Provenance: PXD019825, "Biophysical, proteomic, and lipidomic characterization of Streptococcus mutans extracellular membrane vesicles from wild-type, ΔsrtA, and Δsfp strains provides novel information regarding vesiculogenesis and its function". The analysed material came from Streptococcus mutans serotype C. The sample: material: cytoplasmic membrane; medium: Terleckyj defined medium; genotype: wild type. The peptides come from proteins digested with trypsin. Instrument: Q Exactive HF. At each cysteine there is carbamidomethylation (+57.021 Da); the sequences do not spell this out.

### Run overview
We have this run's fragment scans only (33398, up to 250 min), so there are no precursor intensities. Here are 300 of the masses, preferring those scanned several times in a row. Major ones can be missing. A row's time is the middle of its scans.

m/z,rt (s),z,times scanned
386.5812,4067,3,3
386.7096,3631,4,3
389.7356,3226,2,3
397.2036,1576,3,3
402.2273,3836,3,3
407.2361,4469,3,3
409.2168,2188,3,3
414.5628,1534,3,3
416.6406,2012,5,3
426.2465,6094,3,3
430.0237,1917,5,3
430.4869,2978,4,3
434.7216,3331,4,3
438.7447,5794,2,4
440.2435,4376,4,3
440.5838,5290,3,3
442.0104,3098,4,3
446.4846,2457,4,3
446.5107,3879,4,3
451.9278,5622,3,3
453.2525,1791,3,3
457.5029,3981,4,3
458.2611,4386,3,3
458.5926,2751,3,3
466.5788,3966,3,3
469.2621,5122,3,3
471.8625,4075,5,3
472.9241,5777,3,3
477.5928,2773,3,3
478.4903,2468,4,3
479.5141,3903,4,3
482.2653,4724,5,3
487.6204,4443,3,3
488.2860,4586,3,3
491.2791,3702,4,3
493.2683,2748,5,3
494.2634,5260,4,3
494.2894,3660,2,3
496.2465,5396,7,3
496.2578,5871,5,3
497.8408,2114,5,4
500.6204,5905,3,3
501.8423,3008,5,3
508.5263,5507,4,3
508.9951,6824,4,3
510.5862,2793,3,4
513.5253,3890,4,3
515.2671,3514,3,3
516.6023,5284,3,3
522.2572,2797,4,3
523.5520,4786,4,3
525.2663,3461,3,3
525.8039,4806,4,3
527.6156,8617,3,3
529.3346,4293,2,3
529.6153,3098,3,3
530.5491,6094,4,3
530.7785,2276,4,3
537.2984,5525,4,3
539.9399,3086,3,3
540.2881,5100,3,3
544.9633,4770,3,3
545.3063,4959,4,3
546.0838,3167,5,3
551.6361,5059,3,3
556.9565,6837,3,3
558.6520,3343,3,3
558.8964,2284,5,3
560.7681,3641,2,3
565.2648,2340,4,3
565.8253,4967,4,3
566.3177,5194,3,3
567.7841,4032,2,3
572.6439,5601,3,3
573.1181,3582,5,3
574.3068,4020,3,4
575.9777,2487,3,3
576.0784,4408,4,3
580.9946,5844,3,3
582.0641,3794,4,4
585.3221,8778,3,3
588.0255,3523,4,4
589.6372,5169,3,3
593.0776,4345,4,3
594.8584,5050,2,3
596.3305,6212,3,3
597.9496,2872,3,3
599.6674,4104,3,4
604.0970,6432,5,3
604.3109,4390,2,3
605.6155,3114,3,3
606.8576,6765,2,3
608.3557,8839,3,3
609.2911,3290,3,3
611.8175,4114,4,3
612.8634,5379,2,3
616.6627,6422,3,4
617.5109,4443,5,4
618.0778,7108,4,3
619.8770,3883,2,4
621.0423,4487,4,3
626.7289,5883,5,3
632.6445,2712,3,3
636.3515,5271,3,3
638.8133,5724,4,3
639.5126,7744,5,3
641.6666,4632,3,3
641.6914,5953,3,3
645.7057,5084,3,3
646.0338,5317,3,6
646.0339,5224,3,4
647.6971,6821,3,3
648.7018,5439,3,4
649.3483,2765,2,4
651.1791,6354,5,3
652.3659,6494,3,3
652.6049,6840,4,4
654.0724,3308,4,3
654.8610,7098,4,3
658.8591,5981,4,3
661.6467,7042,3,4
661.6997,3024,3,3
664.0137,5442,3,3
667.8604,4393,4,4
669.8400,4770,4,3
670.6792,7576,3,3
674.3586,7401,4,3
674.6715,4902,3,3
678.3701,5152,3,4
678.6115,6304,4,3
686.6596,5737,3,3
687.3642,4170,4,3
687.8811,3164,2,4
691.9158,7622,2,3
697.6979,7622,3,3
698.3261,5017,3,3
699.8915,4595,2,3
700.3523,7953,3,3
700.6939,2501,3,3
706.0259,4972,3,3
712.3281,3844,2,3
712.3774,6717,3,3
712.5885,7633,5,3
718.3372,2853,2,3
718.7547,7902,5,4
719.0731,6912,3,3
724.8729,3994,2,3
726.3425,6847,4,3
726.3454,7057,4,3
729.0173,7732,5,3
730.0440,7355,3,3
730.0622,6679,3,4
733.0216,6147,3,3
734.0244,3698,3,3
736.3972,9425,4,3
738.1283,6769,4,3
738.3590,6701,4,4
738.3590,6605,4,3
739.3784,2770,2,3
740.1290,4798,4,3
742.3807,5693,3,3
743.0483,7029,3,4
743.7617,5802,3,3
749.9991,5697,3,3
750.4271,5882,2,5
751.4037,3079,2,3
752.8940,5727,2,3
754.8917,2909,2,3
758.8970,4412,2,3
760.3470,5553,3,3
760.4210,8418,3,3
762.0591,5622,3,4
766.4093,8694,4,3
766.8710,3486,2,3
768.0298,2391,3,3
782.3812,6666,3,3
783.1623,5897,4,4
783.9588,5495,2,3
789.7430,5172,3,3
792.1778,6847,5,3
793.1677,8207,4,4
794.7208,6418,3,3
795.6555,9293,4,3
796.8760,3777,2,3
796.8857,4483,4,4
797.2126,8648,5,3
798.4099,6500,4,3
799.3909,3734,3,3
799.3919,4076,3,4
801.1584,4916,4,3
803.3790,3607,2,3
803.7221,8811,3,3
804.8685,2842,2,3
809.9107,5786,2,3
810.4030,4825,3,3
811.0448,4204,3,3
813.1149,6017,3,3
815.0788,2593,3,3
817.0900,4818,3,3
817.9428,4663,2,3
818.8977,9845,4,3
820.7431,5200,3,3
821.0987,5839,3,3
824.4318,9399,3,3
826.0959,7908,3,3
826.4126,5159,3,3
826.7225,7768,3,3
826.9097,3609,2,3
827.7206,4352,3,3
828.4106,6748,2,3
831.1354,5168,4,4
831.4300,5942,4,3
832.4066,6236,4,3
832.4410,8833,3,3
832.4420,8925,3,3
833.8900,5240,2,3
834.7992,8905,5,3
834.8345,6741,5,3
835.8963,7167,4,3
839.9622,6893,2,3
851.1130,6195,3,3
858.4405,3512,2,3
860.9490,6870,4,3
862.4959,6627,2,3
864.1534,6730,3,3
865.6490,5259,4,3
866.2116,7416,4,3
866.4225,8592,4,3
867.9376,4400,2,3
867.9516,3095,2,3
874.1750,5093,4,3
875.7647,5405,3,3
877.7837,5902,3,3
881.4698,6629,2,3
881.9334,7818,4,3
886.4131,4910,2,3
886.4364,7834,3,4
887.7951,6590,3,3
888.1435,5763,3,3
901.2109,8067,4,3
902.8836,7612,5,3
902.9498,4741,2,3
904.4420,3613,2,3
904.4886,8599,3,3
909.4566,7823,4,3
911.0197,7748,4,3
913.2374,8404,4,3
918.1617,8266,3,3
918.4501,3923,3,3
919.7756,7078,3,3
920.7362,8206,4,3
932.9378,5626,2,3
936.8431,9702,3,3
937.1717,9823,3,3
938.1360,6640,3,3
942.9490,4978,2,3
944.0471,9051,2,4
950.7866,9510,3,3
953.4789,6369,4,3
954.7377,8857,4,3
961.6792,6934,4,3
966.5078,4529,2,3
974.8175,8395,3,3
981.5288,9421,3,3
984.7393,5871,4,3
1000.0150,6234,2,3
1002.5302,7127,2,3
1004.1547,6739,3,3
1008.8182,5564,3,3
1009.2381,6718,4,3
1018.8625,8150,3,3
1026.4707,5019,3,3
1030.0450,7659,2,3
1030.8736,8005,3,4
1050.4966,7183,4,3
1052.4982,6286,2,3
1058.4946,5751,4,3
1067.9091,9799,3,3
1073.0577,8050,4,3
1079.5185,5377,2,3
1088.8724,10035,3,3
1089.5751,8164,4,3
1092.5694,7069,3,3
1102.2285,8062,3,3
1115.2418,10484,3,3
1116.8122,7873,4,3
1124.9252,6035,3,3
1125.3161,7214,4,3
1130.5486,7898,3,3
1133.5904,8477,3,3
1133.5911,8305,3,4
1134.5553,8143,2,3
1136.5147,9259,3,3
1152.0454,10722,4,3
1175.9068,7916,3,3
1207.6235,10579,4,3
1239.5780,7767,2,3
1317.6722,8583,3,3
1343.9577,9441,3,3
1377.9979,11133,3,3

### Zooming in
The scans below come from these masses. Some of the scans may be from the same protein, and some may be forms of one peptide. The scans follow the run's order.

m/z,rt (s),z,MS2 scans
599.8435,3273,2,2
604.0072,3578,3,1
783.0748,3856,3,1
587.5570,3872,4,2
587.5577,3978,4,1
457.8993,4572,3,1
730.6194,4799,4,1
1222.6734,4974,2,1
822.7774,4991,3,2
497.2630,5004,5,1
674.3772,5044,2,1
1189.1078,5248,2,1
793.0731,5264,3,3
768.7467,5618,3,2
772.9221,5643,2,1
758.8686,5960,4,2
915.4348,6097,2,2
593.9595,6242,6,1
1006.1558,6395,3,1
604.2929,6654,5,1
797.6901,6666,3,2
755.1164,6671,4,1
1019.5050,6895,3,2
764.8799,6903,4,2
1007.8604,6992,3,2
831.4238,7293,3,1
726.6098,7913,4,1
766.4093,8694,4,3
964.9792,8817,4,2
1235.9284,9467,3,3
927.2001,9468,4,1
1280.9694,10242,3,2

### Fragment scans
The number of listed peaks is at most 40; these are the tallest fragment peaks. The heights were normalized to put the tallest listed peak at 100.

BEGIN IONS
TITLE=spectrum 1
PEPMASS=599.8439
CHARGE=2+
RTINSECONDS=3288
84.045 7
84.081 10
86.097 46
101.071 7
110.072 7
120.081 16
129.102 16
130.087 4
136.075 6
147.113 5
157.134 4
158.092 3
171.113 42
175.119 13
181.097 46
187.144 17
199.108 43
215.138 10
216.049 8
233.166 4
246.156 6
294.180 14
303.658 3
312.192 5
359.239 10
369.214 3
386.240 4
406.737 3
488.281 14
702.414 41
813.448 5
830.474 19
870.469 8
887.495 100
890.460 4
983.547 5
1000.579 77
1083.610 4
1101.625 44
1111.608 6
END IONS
Proposed sequence: PTLGQTIEIAR (prob. 0.99)
Marked peaks: 84.045 [imm(E-H2O)], 86.097 [imm(L/I)], 101.071 [imm(Q)], 158.092 [y1-NH3], 171.113 [a2], 175.119 [y1], 181.097 [b2-H2O], 187.144 [TL-CO internal], 199.108 [b2], 215.138 [TL internal], 246.156 [y2], 294.180 [b3-H2O], 312.192 [b3], 359.239 [y3], 369.214 [b4], 406.737 [y7-H2O++], 488.281 [y4], 702.414 [y6], 813.448 [y7-NH3], 830.474 [y7], 870.469 [y8-NH3], 887.495 [y8], 983.547 [y9-NH3], 1000.579 [y9], 1083.610 [y10-H2O], 1101.625 [y10]

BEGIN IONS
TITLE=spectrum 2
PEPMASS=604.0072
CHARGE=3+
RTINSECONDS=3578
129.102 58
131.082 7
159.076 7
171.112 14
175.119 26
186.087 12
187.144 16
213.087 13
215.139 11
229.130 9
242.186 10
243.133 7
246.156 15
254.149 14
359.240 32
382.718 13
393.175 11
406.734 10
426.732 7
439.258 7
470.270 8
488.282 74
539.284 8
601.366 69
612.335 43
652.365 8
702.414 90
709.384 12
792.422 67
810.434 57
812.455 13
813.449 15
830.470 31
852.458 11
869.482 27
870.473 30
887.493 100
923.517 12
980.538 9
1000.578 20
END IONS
Relative to scan 1, the neutral mass is about 611.33 Da heavier. The peaks in common include scan 1's y1, y2, y3, y4, y6, y7, y8 and y9. Moved by the same mass: that scan's b2 to 810.434 (b8 here), b3 to 923.517 (b9 here), b4 to 980.538 (b10 here).
Proposed sequence: GTIKPDPTLGQTIEIAR (prob. 0.99)
Marked peaks: 131.082 [a2], 159.076 [b2], 171.112 [LG internal], 175.119 [y1], 186.087 [GQ internal], 187.144 [TI-CO internal], 213.087 [PD internal], 215.139 [TI internal], 229.130 [y2-NH3], 242.186 [IK internal], 243.133 [IE internal], 246.156 [y2], 254.149 [b3-H2O], 359.240 [y3], 406.734 [y7-H2O++], 470.270 [y4-H2O], 488.282 [y4], 601.366 [y5], 612.335 [b6], 702.414 [y6], 709.384 [b7], 792.422 [b8-H2O], 810.434 [b8], 812.455 [y7-H2O], 813.449 [y7-NH3], 830.470 [y7], 869.482 [y8-H2O], 870.473 [y8-NH3], 887.493 [y8], 923.517 [b9], 980.538 [b10], 1000.578 [y9]

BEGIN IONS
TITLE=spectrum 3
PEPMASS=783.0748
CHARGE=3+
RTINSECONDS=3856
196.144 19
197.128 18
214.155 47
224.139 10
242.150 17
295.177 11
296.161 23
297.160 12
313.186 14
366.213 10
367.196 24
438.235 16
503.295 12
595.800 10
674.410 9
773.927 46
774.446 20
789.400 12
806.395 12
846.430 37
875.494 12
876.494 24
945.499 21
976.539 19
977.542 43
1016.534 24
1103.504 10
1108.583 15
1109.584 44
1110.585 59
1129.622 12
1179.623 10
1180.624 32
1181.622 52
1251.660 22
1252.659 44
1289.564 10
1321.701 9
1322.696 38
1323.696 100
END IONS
Proposed sequence: QMRDFKPDTVIAVGGGSALDAAK (prob. 0.90)
Marked peaks: 806.395 [b6], 846.430 [y10], 945.499 [y11], 1016.534 [y12], 1129.622 [y13]

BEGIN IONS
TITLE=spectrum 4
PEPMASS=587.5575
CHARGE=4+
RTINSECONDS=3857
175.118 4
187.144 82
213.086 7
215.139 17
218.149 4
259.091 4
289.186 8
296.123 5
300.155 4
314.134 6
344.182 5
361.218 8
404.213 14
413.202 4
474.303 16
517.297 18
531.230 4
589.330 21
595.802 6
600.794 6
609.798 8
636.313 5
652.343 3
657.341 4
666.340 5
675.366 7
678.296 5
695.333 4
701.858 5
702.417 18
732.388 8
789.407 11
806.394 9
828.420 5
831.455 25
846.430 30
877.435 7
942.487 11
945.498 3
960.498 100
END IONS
Same neutral mass as scan 3, at another charge and at about the same time. Recurring here: scan 3's b6, y10 and y11.
Proposed sequence: QMRDFKPDTVIAVGGGSALDAAK (prob. 0.99)
Marked peaks: 218.149 [y2], 289.186 [y3], 296.123 [PDT-H2O internal], 300.155 [ALD internal], 314.134 [PDT internal], 404.213 [y4], 413.202 [PDTV internal], 517.297 [y5], 531.230 [b4], 600.794 [b10-H2O++], 609.798 [b10++], 657.341 [b11-H2O++], 666.340 [b11++], 675.366 [y7], 678.296 [b5], 701.858 [b12++], 732.388 [y8], 789.407 [y9], 806.394 [b6], 828.420 [y10-H2O], 846.430 [y10], 945.498 [y11]
Another precursor seems to contribute: TIEELDLSVR (2+, m/z 587.82): 175.118 [y1], 215.139 [b2], 344.182 [b3], 361.218 [y3], 474.303 [y4], 589.330 [y5], 702.417 [y6], 831.455 [y7], 960.498 [y8]

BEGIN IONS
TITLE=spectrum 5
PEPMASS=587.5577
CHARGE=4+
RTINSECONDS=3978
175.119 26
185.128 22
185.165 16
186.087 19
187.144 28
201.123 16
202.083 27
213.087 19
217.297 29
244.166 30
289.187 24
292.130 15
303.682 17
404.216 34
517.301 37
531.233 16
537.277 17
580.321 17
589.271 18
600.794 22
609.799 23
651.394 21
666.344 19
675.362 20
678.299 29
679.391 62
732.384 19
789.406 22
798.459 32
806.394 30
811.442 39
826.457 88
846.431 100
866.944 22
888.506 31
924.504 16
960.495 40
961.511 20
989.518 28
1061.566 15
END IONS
Same precursor as scan 4, but 2 min later. Shared peaks include scan 4's b11++, y3, y4, y5, y7, y8, y9 and y10.
Proposed sequence: QMRDFKPDTVIAVGGGSALDAAK (prob. 0.99)
Marked peaks: 185.128 [IA internal], 201.123 [y2-NH3], 202.083 [GGS internal], 213.087 [PD internal], 289.187 [y3], 404.216 [y4], 517.301 [y5], 531.233 [b4], 600.794 [b10-H2O++], 609.799 [b10++], 666.344 [b11++], 675.362 [y7], 678.299 [b5], 732.384 [y8], 789.406 [y9], 806.394 [b6], 826.457 [y18-H2O++], 846.431 [y10]

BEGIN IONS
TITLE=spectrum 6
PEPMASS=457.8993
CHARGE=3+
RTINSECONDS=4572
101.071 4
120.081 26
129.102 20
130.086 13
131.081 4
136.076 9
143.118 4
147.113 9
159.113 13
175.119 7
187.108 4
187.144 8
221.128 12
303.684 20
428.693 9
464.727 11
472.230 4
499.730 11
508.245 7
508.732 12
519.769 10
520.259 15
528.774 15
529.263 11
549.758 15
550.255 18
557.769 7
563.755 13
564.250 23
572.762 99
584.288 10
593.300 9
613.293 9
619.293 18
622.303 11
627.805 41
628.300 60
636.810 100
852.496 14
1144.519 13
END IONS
Proposed sequence: VSELFLELQQK + a calcium ion in place of two protons (+37.947 Da) (site open) (prob. 0.90)
Marked peaks: 101.071 [imm(Q)], 120.081 [imm(F)], 129.102 [y1-H2O], 130.086 [y1-NH3], 147.113 [y1], 159.113 [a2], 187.108 [b2], 472.230 [y7++], 519.769 [y8-H2O++], 520.259 [y8-NH3++], 528.774 [y8++], 584.288 [y9-H2O++], 593.300 [y9++], 627.805 [y10-H2O++], 628.300 [y10-NH3++], 636.810 [y10++]

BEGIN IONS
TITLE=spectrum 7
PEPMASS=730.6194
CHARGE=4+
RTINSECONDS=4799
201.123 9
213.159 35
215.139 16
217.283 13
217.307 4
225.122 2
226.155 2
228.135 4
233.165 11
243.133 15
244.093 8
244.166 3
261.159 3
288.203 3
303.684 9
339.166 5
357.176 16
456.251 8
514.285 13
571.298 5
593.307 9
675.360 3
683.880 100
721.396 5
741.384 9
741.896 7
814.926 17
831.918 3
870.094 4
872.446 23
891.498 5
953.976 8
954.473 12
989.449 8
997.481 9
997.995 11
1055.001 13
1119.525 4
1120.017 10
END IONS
Proposed sequence: LVIENLEDSYN[Deamidated]FDPKNPTLRGEQAR (prob. 0.90)
Marked peaks: 213.159 [b2], 215.139 [TL internal], 225.122 [IE-H2O internal], 226.155 [PK internal], 228.135 [NL internal], 243.133 [IE internal], 244.093 [EN internal], 339.166 [IEN-H2O internal], 357.176 [IEN internal], 456.251 [y12+++], 514.285 [y9++], 571.298 [y10++], 675.360 [y12-NH3++], 683.880 [y12++], 741.384 [y13++], 814.926 [y14++], 872.446 [y15++], 953.976 [y16++], 954.473 [y16++ isotope], 997.481 [y17++], 1055.001 [y18++], 1119.525 [y19++], 1120.017 [y19++ isotope]

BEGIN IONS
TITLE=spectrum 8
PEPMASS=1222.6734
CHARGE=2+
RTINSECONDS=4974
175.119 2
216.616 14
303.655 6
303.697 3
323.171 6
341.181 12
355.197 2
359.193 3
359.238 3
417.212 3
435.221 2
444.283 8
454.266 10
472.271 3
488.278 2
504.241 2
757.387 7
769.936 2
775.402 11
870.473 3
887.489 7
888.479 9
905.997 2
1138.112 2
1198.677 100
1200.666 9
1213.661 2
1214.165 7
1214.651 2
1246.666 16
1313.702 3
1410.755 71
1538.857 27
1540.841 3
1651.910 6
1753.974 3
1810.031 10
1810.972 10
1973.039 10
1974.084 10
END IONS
Relative to scan 2, the neutral mass is about 634.33 Da heavier. Shared peaks include scan 2's y1, y3, y4 and y8. Shifted by that mass: that scan's b6 to 1246.666 (b12 here).
Proposed sequence: VATSIYGTIKPDPTLGQTIEIAR (prob. 0.99)
Marked peaks: 175.119 [y1], 341.181 [b4-H2O], 359.193 [b4], 359.238 [y3], 435.221 [IYGT internal], 444.283 [a5], 454.266 [b5-H2O], 472.271 [b5], 488.278 [y4], 769.936 [y14++], 775.402 [b8-H2O], 870.473 [y8-NH3], 887.489 [y8], 888.479 [b9-H2O], 1198.677 [y11], 1213.661 [prec-H2O++], 1214.165 [prec-NH3++], 1246.666 [b12], 1313.702 [y12], 1410.755 [y13], 1538.857 [y14], 1540.841 [b15-NH3], 1651.910 [y15], 1810.031 [y17], 1973.039 [y18]

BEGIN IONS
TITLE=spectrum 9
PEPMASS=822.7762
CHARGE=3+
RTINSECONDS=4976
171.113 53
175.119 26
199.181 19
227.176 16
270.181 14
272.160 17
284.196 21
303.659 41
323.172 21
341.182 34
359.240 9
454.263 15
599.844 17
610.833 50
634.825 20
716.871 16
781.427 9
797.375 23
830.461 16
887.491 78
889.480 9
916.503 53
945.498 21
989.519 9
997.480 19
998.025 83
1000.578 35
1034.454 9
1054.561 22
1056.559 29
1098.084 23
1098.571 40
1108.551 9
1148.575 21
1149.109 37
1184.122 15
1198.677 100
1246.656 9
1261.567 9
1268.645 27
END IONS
Relative to scan 8, the neutral mass is about 21.97 Da heavier. Recurring here: that scan's y1, y3, y8 and y11. Moved by the same mass: scan 8's b12 to 1268.645.
Proposed sequence: VATSIYGTIKPDPTLGQTIEIAR + a sodium ion in place of a proton (+21.982 Da) (site open) (prob. 0.90)
Marked peaks: 171.113 [b2], 175.119 [y1], 272.160 [b3], 341.182 [b4-H2O], 359.240 [y3], 454.263 [b5-H2O], 599.844 [y11++], 634.825 [b12++], 716.871 [y13++], 830.461 [y7], 887.491 [y8], 916.503 [y17++], 989.519 [y18-NH3++], 998.025 [y18++], 1000.578 [y9], 1098.084 [y20++], 1184.122 [y22++], 1198.677 [y11], 1268.645 [b12]

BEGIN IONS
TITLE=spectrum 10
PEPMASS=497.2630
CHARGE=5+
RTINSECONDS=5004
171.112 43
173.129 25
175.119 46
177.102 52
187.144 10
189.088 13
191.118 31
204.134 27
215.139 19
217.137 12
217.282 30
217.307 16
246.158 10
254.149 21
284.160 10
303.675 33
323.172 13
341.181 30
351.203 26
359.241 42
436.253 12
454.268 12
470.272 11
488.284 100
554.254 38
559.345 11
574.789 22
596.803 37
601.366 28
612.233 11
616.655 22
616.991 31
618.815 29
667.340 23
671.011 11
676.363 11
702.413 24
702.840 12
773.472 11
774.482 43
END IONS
Proposed sequence: VATSIYGTIKPDPTLGQTIEIAR, carrying a calcium ion in place of two protons (+37.947 Da) at an undetermined site (prob. 0.40)
Marked peaks: 171.112 [b2], 175.119 [y1], 246.158 [y2], 254.149 [b3-H2O], 341.181 [b4-H2O], 359.241 [y3], 454.268 [b5-H2O], 470.272 [y4-H2O], 488.284 [y4], 601.366 [y5], 616.655 [y17+++], 616.991 [y17+++ isotope], 671.011 [y18+++], 702.413 [y6]

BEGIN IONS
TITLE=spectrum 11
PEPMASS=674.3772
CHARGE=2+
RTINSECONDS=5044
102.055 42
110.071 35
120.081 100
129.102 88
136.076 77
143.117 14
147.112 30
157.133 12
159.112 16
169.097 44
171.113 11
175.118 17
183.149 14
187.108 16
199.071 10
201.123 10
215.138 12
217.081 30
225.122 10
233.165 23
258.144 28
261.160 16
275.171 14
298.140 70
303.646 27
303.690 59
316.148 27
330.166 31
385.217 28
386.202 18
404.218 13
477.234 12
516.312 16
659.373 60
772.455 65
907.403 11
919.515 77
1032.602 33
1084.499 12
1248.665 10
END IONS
Proposed sequence: VSELFLE[Methyl]LQQK (prob. 0.90)
Marked peaks: 102.055 [imm(E)], 120.081 [imm(F)], 129.102 [y1-H2O], 147.112 [y1], 159.112 [a2], 169.097 [b2-H2O], 187.108 [b2], 199.071 [SE-H2O internal], 217.081 [SE internal], 233.165 [LF-CO internal], 258.144 [y2-NH3], 261.160 [LF internal], 275.171 [y2], 298.140 [b3-H2O], 316.148 [b3], 330.166 [SEL internal], 385.217 [y3-H2O], 386.202 [y3-NH3], 404.218 [FLE[Methyl] internal], 477.234 [SELF internal], 516.312 [y4], 659.373 [y5], 772.455 [y6], 919.515 [y7], 1032.602 [y8], 1248.665 [y10]

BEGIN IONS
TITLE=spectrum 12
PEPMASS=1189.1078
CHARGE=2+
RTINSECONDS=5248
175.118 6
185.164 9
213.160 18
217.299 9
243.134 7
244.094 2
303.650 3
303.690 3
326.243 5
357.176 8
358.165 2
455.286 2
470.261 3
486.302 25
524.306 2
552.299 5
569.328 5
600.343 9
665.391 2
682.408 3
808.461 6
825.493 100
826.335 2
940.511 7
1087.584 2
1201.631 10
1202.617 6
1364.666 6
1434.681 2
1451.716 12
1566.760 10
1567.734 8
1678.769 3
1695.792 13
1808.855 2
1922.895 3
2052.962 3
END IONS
Proposed sequence: LVIENLEDSYNFDPKNPTLR (prob. 0.99)
Marked peaks: 175.118 [y1], 185.164 [a2], 213.160 [b2], 243.134 [IE internal], 244.094 [EN internal], 326.243 [b3], 357.176 [IEN internal], 455.286 [b4], 470.261 [IENL internal], 486.302 [y4], 552.299 [b5-NH3], 569.328 [b5], 600.343 [y5], 665.391 [b6-NH3], 682.408 [b6], 808.461 [y7-NH3], 825.493 [y7], 940.511 [y8], 1087.584 [y9], 1201.631 [y10], 1434.681 [y12-NH3], 1451.716 [y12], 1566.760 [y13], 1678.769 [y14-NH3], 1695.792 [y14], 1808.855 [y15], 1922.895 [y16]

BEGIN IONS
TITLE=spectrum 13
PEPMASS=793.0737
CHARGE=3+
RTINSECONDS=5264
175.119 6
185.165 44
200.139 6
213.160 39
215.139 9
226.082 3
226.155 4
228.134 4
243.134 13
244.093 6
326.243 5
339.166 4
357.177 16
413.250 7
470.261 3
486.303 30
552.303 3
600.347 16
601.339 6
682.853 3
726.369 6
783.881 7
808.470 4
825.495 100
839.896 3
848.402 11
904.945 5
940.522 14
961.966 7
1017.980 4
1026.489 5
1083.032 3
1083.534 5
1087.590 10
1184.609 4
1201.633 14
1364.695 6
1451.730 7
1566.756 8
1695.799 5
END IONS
Same neutral mass as scan 12, in a different charge state and at about the same time. Recurring here: scan 12's y5, y7, y8, y9, y10, y12, y13 and y14.
Proposed sequence: LVIENLEDSYNFDPKNPTLR (prob. 0.99)
Marked peaks: 175.119 [y1], 185.165 [a2], 200.139 [NL-CO internal], 213.160 [b2], 215.139 [TL internal], 226.082 [EN-H2O internal], 226.155 [PK internal], 228.134 [NL internal], 243.134 [IE internal], 244.093 [EN internal], 326.243 [b3], 339.166 [IEN-H2O internal], 357.177 [IEN internal], 413.250 [y7++], 470.261 [IENL internal], 486.303 [y4], 552.303 [b5-NH3], 600.347 [y5], 682.853 [y11++], 726.369 [y12++], 783.881 [y13++], 808.470 [y7-NH3], 825.495 [y7], 839.896 [y14-NH3++], 848.402 [y14++], 904.945 [y15++], 940.522 [y8], 961.966 [y16++], 1017.980 [y17-NH3++], 1026.489 [y17++], 1083.032 [y18++], 1083.534 [y18++ isotope], 1087.590 [y9], 1184.609 [y10-NH3], 1201.633 [y10], 1364.695 [y11], 1451.730 [y12], 1566.756 [y13], 1695.799 [y14]

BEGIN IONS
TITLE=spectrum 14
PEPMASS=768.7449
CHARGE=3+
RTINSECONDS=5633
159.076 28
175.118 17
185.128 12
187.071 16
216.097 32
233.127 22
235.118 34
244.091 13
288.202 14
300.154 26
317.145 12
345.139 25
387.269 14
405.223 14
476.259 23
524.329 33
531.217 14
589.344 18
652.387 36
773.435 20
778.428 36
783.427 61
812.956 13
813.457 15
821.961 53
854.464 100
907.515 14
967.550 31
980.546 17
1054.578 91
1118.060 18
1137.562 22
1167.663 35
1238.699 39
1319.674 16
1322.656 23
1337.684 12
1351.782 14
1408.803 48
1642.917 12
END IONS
Proposed sequence: TGGEFGLPHGLAISIAMQHVIR (prob. 0.99)
Marked peaks: 159.076 [b2], 175.118 [y1], 185.128 [LA internal], 187.071 [GE internal], 216.097 [b3], 235.118 [PH internal], 244.091 [GGE internal], 288.202 [y2], 317.145 [a4], 345.139 [b4], 387.269 [y3], 405.223 [GLPH internal], 476.259 [PHGLA internal], 524.329 [y4], 531.217 [b6-H2O], 589.344 [PHGLAI internal], 652.387 [y5], 773.435 [y14++], 783.427 [y6], 812.956 [y15-H2O++], 813.457 [y15-H2O++ isotope], 821.961 [y15++], 854.464 [y7], 967.550 [y8], 980.546 [y18++], 1054.578 [y9], 1137.562 [b12], 1167.663 [y10], 1238.699 [y11], 1319.674 [b14-H2O], 1337.684 [b14], 1351.782 [y12], 1408.803 [y13], 1642.917 [y15]

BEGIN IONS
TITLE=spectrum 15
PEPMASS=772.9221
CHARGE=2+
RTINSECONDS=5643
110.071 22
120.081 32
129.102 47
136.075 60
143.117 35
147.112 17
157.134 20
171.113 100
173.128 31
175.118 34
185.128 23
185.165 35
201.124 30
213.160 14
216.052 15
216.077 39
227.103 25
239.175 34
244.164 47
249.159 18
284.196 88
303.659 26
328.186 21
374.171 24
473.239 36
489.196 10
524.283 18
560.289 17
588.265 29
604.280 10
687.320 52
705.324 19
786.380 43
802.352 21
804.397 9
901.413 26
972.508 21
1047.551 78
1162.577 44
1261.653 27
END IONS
Proposed sequence: VAIVDPEFVMTVPK (prob. 0.90)
Marked peaks: 120.081 [imm(F)], 129.102 [y1-H2O], 143.117 [a2], 147.112 [y1], 171.113 [b2], 244.164 [y2], 284.196 [b3], 328.186 [IVD internal], 374.171 [PEF internal], 473.239 [PEFV internal], 489.196 [DPEF internal], 524.283 [y9++], 604.280 [PEFVM internal], 705.324 [PEFVMT internal], 1047.551 [y9], 1162.577 [y10], 1261.653 [y11]

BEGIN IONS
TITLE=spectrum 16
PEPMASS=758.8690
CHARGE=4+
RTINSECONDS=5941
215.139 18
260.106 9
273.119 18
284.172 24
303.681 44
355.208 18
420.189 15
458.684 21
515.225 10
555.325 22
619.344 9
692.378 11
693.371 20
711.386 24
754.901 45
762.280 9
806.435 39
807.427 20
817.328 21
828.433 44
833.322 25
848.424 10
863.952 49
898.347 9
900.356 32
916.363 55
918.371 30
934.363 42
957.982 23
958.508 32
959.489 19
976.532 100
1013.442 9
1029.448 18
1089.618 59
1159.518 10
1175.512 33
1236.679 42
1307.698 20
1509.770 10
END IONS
Proposed sequence: ENM[Oxidation]HYAATLAGMAFSNAFLGINHSLAHK (prob. 0.99)
Marked peaks: 215.139 [TL internal], 260.106 [AGM internal], 273.119 [SNA internal], 284.172 [y2], 355.208 [y3], 420.189 [AFSN internal], 458.684 [b8-H2O++], 515.225 [b9-H2O++], 555.325 [y5], 692.378 [y6], 711.386 [y13++], 754.901 [y14++], 762.280 [b6], 806.435 [y7], 828.433 [y15++], 833.322 [b7], 863.952 [y16++], 916.363 [b8-H2O], 934.363 [b8], 957.982 [y18++], 958.508 [y9-H2O], 959.489 [y9-NH3], 976.532 [y9], 1029.448 [b9-H2O], 1089.618 [y10], 1175.512 [b11], 1236.679 [y11], 1307.698 [y12]

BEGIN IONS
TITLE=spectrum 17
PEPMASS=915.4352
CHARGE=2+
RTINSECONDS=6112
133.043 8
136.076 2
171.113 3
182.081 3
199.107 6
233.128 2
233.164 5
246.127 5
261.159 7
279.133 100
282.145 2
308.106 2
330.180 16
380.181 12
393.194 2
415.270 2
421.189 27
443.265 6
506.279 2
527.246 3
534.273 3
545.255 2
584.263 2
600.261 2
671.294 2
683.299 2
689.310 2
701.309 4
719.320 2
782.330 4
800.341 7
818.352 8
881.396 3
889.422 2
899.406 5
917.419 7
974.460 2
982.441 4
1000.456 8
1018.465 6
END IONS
Proposed sequence: LFCIPTTSGTGSEVTPY (prob. 0.90)
Marked peaks: 133.043 [imm(C(cam))], 136.076 [imm(Y)], 171.113 [PT-CO internal], 182.081 [y1], 199.107 [PT internal], 233.164 [a2], 261.159 [b2], 279.133 [y2], 308.106 [FC internal], 380.181 [y3], 393.194 [a3], 421.189 [b3], 506.279 [a4], 534.273 [b4], 545.255 [PTTSGT internal]

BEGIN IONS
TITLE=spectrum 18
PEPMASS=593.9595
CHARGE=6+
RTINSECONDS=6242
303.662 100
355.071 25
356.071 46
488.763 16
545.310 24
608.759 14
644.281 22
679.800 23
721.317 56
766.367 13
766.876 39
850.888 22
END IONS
Proposed sequence: GEQARENMHYAATLAGMAFSNAFLGINHSLAHK with an M+1 precursor (prob. 0.55)
Marked peaks: 488.763 [y9++], 545.310 [y10++], 608.759 [b10++], 644.281 [b11++], 679.800 [b12++], 721.317 [b13-H2O++], 850.888 [b16++]

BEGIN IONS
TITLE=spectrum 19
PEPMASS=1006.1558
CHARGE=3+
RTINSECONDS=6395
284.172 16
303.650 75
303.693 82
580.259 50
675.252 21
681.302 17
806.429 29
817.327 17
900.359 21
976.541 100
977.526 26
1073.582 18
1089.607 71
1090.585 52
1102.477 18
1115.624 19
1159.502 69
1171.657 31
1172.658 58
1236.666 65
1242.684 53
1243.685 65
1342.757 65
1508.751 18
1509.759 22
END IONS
Compared with scan 16, the neutral mass is about 16.00 Da lighter. Shared peaks include scan 16's y2, y7, y9, y10 and y11. Moved by the same mass: that scan's b7 to 817.327, b11 to 1159.502.
Proposed sequence: ENMHYAATLAGMAFSNAFLGINHSLAHK (prob. 0.90)
Marked peaks: 284.172 [y2], 580.259 [b11++], 675.252 [b5], 681.302 [b13++], 806.429 [y7], 817.327 [b7], 900.359 [b8-H2O], 976.541 [y9], 1089.607 [y10], 1102.477 [b10], 1159.502 [b11], 1236.666 [y11]

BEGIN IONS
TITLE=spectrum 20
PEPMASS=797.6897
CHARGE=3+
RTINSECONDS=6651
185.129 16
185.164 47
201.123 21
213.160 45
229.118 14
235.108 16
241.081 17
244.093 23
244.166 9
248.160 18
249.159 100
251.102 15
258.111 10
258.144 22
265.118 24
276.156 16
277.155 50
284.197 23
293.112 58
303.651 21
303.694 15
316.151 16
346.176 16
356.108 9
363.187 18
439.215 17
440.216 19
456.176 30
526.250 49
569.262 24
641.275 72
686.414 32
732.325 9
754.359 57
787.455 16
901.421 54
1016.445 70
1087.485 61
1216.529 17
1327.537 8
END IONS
Proposed sequence: YIYEYSLDQEADFLDSYEK (prob. 0.99)
Marked peaks: 201.123 [SL internal], 229.118 [LD internal], 244.093 [DQ internal], 249.159 [a2], 251.102 [YS internal], 258.144 [y2-H2O], 265.118 [YE-CO internal], 276.156 [y2], 277.155 [b2], 293.112 [YE internal], 316.151 [SLD internal], 439.215 [y3], 440.216 [b3], 456.176 [YEY internal], 526.250 [y4], 569.262 [b4], 641.275 [y5], 732.325 [b5], 754.359 [y6], 901.421 [y7], 1016.445 [y8], 1087.485 [y9], 1216.529 [y10]

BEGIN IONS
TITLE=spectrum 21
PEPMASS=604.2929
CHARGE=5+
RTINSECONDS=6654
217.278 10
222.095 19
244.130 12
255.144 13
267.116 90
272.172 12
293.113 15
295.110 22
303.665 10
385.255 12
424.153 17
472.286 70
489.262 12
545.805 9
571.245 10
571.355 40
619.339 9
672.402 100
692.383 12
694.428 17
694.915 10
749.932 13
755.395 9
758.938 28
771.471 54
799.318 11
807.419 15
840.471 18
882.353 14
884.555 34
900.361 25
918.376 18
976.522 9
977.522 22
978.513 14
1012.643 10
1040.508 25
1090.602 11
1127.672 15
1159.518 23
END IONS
Against scan 19, the neutral mass is about 0.98 Da heavier. The peaks in common include scan 19's b11. Moved by the same mass: that scan's y7 to 807.419, y9 to 977.522, y10 to 1090.602.
Proposed sequence: ENMHYAATLAGMAFSNAFLGIN[Deamidated]HSLAHK (prob. 0.90)
Marked peaks: 489.262 [y9++], 545.805 [y10++], 619.339 [y11++], 692.383 [y6], 755.395 [y14++], 799.318 [b7-H2O], 807.419 [y7], 900.361 [b8-H2O], 918.376 [b8], 977.522 [y9], 1090.602 [y10], 1159.518 [b11]

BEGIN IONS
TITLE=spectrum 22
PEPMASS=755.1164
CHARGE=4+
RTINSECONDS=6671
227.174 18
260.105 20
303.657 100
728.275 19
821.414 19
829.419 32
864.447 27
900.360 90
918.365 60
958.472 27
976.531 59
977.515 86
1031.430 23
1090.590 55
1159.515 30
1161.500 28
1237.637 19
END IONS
Proposed sequence: ENMHYAATLAGMAFSNAFLGIN[Deamidated]HSLAHK (prob. 0.45)
Marked peaks: 260.105 [AGM internal], 728.275 [b6-H2O], 864.447 [y16++], 900.360 [b8-H2O], 918.365 [b8], 958.472 [y18++], 977.515 [y9], 1090.590 [y10], 1159.515 [b11]

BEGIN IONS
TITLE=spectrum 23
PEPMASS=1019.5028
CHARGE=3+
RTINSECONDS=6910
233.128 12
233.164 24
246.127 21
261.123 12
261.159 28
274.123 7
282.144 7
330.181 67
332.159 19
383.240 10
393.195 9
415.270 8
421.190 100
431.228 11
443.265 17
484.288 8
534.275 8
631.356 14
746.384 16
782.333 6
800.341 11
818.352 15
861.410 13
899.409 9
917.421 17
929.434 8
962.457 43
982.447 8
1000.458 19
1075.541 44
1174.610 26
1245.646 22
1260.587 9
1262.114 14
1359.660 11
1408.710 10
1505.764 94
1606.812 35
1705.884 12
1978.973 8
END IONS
Compared with scan 17, this peptide measures about 1226.63 Da heavier. The peaks in common include that scan's b2, b3 and b4. Moved by the same mass: that scan's y1 to 1408.710 (y12 here), y2 to 1505.764 (y13 here), y3 to 1606.812 (y14 here).
Proposed sequence: LFCIPTTSGTGSEVTPYAVITDDFTHVK (prob. 0.99)
Marked peaks: 233.128 [PY-CO internal], 233.164 [a2], 246.127 [CI-CO internal], 261.123 [PY internal], 261.159 [b2], 274.123 [CI internal], 332.159 [PYA internal], 383.240 [y3], 393.195 [a3], 421.190 [b3], 431.228 [PYAV internal], 484.288 [y4], 534.275 [b4], 631.356 [y5], 746.384 [y6], 861.410 [y7], 962.457 [y8], 1075.541 [y9], 1174.610 [y10], 1245.646 [y11], 1262.114 [y24++], 1408.710 [y12], 1505.764 [y13], 1606.812 [y14], 1705.884 [y15], 1978.973 [y18]

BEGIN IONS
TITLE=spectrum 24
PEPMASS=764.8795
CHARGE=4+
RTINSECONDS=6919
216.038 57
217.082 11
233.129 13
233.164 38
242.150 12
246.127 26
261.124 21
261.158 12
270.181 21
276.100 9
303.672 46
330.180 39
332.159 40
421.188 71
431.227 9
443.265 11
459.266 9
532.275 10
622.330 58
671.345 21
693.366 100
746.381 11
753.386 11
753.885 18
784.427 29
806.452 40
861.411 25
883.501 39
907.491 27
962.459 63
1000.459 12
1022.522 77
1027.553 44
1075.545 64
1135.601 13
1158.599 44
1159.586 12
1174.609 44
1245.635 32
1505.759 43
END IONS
The same neutral mass as scan 23, in a different charge state and at about the same time. Shared peaks include scan 23's b3, y6, y7, y8, y9, y10, y11 and y13.
Proposed sequence: LFCIPTTSGTGSEVTPYAVITDDFTHVK (prob. 0.90)
Marked peaks: 233.164 [a2], 261.158 [b2], 332.159 [PYA internal], 421.188 [b3], 431.227 [PYAV internal], 746.381 [y6], 753.386 [y13++], 753.885 [y13++ isotope], 861.411 [y7], 962.459 [y8], 1075.545 [y9], 1174.609 [y10], 1245.635 [y11], 1505.759 [y13]

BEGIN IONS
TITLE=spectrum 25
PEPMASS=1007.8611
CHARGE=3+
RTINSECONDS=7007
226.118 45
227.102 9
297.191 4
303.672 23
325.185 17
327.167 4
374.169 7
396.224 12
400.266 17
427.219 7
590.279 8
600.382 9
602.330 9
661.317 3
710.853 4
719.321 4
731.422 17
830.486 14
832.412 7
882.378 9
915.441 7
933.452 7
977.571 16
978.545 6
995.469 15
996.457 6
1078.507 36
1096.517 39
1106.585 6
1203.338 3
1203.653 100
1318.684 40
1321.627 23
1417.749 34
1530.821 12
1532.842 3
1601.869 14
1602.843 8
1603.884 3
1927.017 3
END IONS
Proposed sequence: YPLTDYELTPQVAIVDPEFVMTVPKR (prob. 0.98)
Marked peaks: 226.118 [PQ internal], 227.102 [PE internal], 325.185 [PQV internal], 327.167 [TPQ internal], 374.169 [PEF internal], 396.224 [PQVA internal], 400.266 [y3], 427.219 [PLTD internal], 590.279 [b5], 600.382 [y5], 602.330 [y10++], 719.321 [PLTDYE internal], 731.422 [y6], 830.486 [y7], 882.378 [b7], 995.469 [b8], 1078.507 [b9-H2O], 1096.517 [b9], 1203.653 [y10], 1318.684 [y11], 1321.627 [b11], 1417.749 [y12], 1530.821 [y13], 1601.869 [y14]

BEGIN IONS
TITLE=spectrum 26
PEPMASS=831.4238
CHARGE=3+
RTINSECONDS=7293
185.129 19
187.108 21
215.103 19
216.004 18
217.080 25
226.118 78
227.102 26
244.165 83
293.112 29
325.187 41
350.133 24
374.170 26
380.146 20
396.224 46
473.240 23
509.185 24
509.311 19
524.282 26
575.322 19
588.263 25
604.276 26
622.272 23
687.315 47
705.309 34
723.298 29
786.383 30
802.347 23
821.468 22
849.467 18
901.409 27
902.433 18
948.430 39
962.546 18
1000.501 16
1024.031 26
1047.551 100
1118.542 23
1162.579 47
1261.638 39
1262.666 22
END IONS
Compared with scan 15, the neutral mass is about 947.42 Da heavier. The peaks in common include that scan's y2, y9, y9++, y10 and y11. Shifted by that mass: scan 15's b2 to 1118.542 (b10 here).
Proposed sequence: TDYELTPQVAIVDPEFVMTVPK (prob. 0.99)
Marked peaks: 185.129 [AI internal], 187.108 [VD-CO internal], 215.103 [VD internal], 217.080 [b2], 226.118 [PQ internal], 227.102 [PE internal], 244.165 [y2], 293.112 [YE internal], 325.187 [PQV internal], 374.170 [PEF internal], 380.146 [b3], 396.224 [PQVA internal], 473.240 [PEFV internal], 509.185 [b4], 509.311 [PQVAI internal], 524.282 [y9++], 575.322 [y5], 604.276 [PEFVM internal], 622.272 [b5], 705.309 [b6-H2O], 802.347 [b7-H2O], 821.468 [y7], 948.430 [b8], 1047.551 [y9], 1118.542 [b10], 1162.579 [y10], 1261.638 [y11]

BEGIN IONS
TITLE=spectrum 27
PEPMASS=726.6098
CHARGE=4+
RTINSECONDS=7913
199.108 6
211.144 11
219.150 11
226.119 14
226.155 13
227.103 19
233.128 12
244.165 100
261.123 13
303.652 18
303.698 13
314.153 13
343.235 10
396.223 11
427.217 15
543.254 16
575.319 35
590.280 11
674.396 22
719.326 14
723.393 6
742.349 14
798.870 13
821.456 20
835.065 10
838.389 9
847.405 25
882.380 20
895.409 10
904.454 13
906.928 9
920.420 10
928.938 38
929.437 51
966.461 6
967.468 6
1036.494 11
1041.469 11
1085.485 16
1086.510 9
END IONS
Proposed sequence: YPLTDYELTPQVAIVDPEFVMTVPK + a calcium ion in place of two protons (+37.947 Da) (site open) (prob. 0.40)
Marked peaks: 199.108 [TP internal], 211.144 [PL internal], 226.119 [PQ internal], 226.155 [y2-H2O], 233.128 [a2], 244.165 [y2], 261.123 [b2], 343.235 [y3], 396.223 [PQVA internal], 427.217 [PLTD internal], 543.254 [y9++], 575.319 [y5], 590.280 [b5], 674.396 [y6], 719.326 [PLTDYE internal], 742.349 [y13++], 821.456 [y7], 847.405 [y15-NH3++], 882.380 [b7], 904.454 [y16++], 1085.485 [y9]

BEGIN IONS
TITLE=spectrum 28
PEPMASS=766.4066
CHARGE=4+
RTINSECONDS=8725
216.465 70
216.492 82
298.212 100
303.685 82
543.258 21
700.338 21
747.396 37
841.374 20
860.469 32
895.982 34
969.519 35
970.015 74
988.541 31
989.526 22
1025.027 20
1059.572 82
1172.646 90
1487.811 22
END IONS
Proposed sequence: AIIVADPGM[Oxidation]LQFGFVDTVLAQLSLRDEK (prob. 0.90)
Marked peaks: 298.212 [b3], 543.258 [PGM[Oxidation]LQ internal], 747.396 [y6], 860.469 [y7], 895.982 [y16++], 969.519 [y17++], 970.015 [y17++ isotope], 988.541 [y8], 1025.027 [y18-NH3++], 1059.572 [y9], 1172.646 [y10], 1487.811 [y13]

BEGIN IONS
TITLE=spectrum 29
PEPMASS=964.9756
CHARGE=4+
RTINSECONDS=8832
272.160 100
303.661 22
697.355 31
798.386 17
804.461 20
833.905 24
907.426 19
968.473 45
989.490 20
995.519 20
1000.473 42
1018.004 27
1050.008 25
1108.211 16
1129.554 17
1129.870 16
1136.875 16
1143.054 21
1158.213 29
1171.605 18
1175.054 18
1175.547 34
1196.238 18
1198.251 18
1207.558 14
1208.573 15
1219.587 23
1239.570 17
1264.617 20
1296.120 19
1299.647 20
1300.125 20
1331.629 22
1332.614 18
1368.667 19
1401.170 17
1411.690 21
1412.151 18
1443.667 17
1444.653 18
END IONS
Proposed sequence: TVALSGLDTLSHALESYVSVM[Oxidation]ASDFTRPWSMEAIR (prob. 0.90)
Marked peaks: 272.160 [b3], 697.355 [y11++], 798.386 [y13++], 833.905 [y14++], 907.426 [y15++], 968.473 [y17-CH4SO++], 989.490 [y8], 1000.473 [y17++], 1018.004 [y18-CH4SO++], 1050.008 [y18++], 1143.054 [y20-CH4SO++], 1158.213 [y31+++], 1175.054 [y20++], 1175.547 [y20++ isotope], 1219.587 [y33+++], 1239.570 [y21++], 1296.120 [y22++], 1331.629 [y23++], 1411.690 [y25-CH4SO++], 1443.667 [y25++]

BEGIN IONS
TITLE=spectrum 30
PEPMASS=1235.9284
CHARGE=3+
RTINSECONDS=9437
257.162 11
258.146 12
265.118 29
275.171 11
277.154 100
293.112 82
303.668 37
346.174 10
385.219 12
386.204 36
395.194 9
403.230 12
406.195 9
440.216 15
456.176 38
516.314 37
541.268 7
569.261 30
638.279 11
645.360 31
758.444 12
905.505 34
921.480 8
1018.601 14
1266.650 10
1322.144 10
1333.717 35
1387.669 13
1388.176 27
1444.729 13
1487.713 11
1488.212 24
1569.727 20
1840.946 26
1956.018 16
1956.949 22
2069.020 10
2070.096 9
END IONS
Relative to scan 20, the neutral mass is about 1314.72 Da heavier. Shared peaks include scan 20's b2, b3 and b4. Shifted by that mass: scan 20's y4 to 1840.946 (y15 here), y5 to 1956.018 (y16 here).
Proposed sequence: YIYEYSLDQEADFLDSYEKVSELFLELQQK (prob. 0.99)
Marked peaks: 257.162 [y2-H2O], 258.146 [y2-NH3], 265.118 [YE-CO internal], 275.171 [y2], 277.154 [b2], 293.112 [YE internal], 385.219 [y3-H2O], 386.204 [y3-NH3], 403.230 [y3], 406.195 [IYE internal], 440.216 [b3], 456.176 [YEY internal], 516.314 [y4], 541.268 [a4], 569.261 [b4], 645.360 [y5], 758.444 [y6], 905.505 [y7], 1018.601 [y8], 1333.717 [y11], 1387.669 [y23++], 1388.176 [y23++ isotope], 1487.713 [y25++], 1488.212 [y25++ isotope], 1840.946 [y15], 1956.018 [y16]

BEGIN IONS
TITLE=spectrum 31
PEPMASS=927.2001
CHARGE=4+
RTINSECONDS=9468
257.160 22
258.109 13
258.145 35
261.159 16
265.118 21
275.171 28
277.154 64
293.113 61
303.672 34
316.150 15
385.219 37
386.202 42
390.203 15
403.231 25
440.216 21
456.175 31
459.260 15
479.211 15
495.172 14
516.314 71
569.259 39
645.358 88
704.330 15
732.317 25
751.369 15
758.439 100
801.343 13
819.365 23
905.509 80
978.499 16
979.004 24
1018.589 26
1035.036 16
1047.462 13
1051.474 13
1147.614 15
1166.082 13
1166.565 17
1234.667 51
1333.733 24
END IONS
The same neutral mass as scan 30, in a different charge state. Shared peaks include scan 30's y2, y3, y4, y5, y6, y7, y8 and y11.
Proposed sequence: YIYEYSLDQEADFLDSYEKVSELFLELQQK (prob. 0.99)
Marked peaks: 257.160 [y2-H2O], 258.109 [QE internal], 258.145 [y2-NH3], 261.159 [FL internal], 265.118 [YE-CO internal], 275.171 [y2], 277.154 [b2], 293.113 [YE internal], 316.150 [SLD internal], 385.219 [y3-H2O], 386.202 [y3-NH3], 390.203 [ELF internal], 403.231 [y3], 440.216 [b3], 456.175 [YEY internal], 479.211 [YSLD internal], 495.172 [DSYE internal], 516.314 [y4], 569.259 [b4], 645.358 [y5], 704.330 [a5], 732.317 [b5], 758.439 [y6], 801.343 [b6-H2O], 819.365 [b6], 905.509 [y7], 978.499 [y16++], 979.004 [y16++ isotope], 1018.589 [y8], 1035.036 [y17++], 1047.462 [b8], 1147.614 [y9], 1166.082 [y19++], 1234.667 [y10], 1333.733 [y11]

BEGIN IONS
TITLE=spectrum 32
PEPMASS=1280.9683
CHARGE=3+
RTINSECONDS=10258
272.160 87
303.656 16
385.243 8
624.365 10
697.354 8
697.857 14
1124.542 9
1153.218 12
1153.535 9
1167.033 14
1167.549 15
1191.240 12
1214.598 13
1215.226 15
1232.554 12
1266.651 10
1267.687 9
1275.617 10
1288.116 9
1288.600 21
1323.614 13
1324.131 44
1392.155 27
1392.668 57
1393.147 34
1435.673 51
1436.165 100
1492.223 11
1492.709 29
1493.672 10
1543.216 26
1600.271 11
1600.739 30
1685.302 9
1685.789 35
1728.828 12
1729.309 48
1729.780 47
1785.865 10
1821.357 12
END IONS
Compared with scan 29, this peptide measures about 15.99 Da lighter. The peaks in common include scan 29's b3 and y11++. Moved by the same mass, divided by the ion's charge: that scan's y22++ to 1288.116, y23++ to 1323.614, y25++ to 1435.673.
Proposed sequence: TVALSGLDTLSHALESYVSVMASDFTRPWSMEAIR (prob. 0.90)
Marked peaks: 272.160 [b3], 385.243 [b4], 624.365 [b7-H2O], 697.354 [y11++], 1266.651 [b13], 1288.116 [y22++], 1323.614 [y23++], 1392.155 [y24++], 1392.668 [y24++ isotope], 1435.673 [y25++], 1436.165 [y25++ isotope], 1492.223 [y26++], 1600.271 [y28++], 1685.302 [y30++], 1728.828 [y31++]

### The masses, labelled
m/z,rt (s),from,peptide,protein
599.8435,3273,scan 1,PTLGQTIEIAR,adhE
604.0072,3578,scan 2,GTIKPDPTLGQTIEIAR,adhE
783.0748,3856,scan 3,QMRDFKPDTVIAVGGGSALDAAK,adhE
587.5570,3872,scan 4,QMRDFKPDTVIAVGGGSALDAAK,adhE
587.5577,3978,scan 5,QMRDFKPDTVIAVGGGSALDAAK,adhE
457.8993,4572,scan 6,VSELFLELQQK with a calcium ion in place of two protons (+37.947 Da) (unlocalised),adhE
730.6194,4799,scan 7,LVIENLEDSYN[Deamidated]FDPKNPTLRGEQAR,adhE
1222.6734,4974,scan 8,VATSIYGTIKPDPTLGQTIEIAR,adhE
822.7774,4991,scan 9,"VATSIYGTIKPDPTLGQTIEIAR plus a sodium ion in place of a proton (+21.982 Da), site not determined",adhE
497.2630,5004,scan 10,"VATSIYGTIKPDPTLGQTIEIAR plus a calcium ion in place of two protons (+37.947 Da), site not determined (only a guess)","adhE, if the peptide is right"
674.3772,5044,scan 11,VSELFLE[Methyl]LQQK,adhE
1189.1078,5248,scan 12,LVIENLEDSYNFDPKNPTLR,adhE
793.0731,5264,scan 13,LVIENLEDSYNFDPKNPTLR,adhE
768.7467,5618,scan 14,TGGEFGLPHGLAISIAMQHVIR,adhE
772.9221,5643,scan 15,VAIVDPEFVMTVPK,adhE
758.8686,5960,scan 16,ENM[Oxidation]HYAATLAGMAFSNAFLGINHSLAHK,adhE
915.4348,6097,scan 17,LFCIPTTSGTGSEVTPY,adhE
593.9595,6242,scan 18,GEQARENMHYAATLAGMAFSNAFLGINHSLAHK with an M+1 precursor (uncertain),"adhE, if the peptide is right"
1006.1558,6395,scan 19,ENMHYAATLAGMAFSNAFLGINHSLAHK,adhE
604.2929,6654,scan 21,ENMHYAATLAGMAFSNAFLGIN[Deamidated]HSLAHK,adhE
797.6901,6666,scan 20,YIYEYSLDQEADFLDSYEK,adhE
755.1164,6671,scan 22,ENMHYAATLAGMAFSNAFLGIN[Deamidated]HSLAHK (only a guess),"adhE, if the peptide is right"
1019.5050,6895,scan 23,LFCIPTTSGTGSEVTPYAVITDDFTHVK,adhE
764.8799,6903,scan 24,LFCIPTTSGTGSEVTPYAVITDDFTHVK,adhE
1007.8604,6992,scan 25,YPLTDYELTPQVAIVDPEFVMTVPKR,adhE
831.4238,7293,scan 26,TDYELTPQVAIVDPEFVMTVPK,adhE
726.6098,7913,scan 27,"YPLTDYELTPQVAIVDPEFVMTVPK, carrying a calcium ion in place of two protons (+37.947 Da) at an undetermined site (only a guess)","adhE, if the peptide is right"
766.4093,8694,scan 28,AIIVADPGM[Oxidation]LQFGFVDTVLAQLSLRDEK,adhE
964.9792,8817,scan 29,TVALSGLDTLSHALESYVSVM[Oxidation]ASDFTRPWSMEAIR,adhE
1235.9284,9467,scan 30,YIYEYSLDQEADFLDSYEKVSELFLELQQK,adhE
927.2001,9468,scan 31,YIYEYSLDQEADFLDSYEKVSELFLELQQK,adhE
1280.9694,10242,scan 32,TVALSGLDTLSHALESYVSVMASDFTRPWSMEAIR,adhE

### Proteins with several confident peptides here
- Scans 1, 2, 3, 4, 5, 6, 7, 8, 9, 11, 12, 13, 14, 15, 16, 17, 19, 20, 21, 23, 24, 25, 26, 28, 29, 30, 31 and 32: 18 peptides of Aldehyde-alcohol dehydrogenase (adhE, A0AAX1K2M4). These scans cover residues 491-564, 568-597 and 616-779 of its 889 residues. Scans 10, 18, 22 and 27 may belong here too.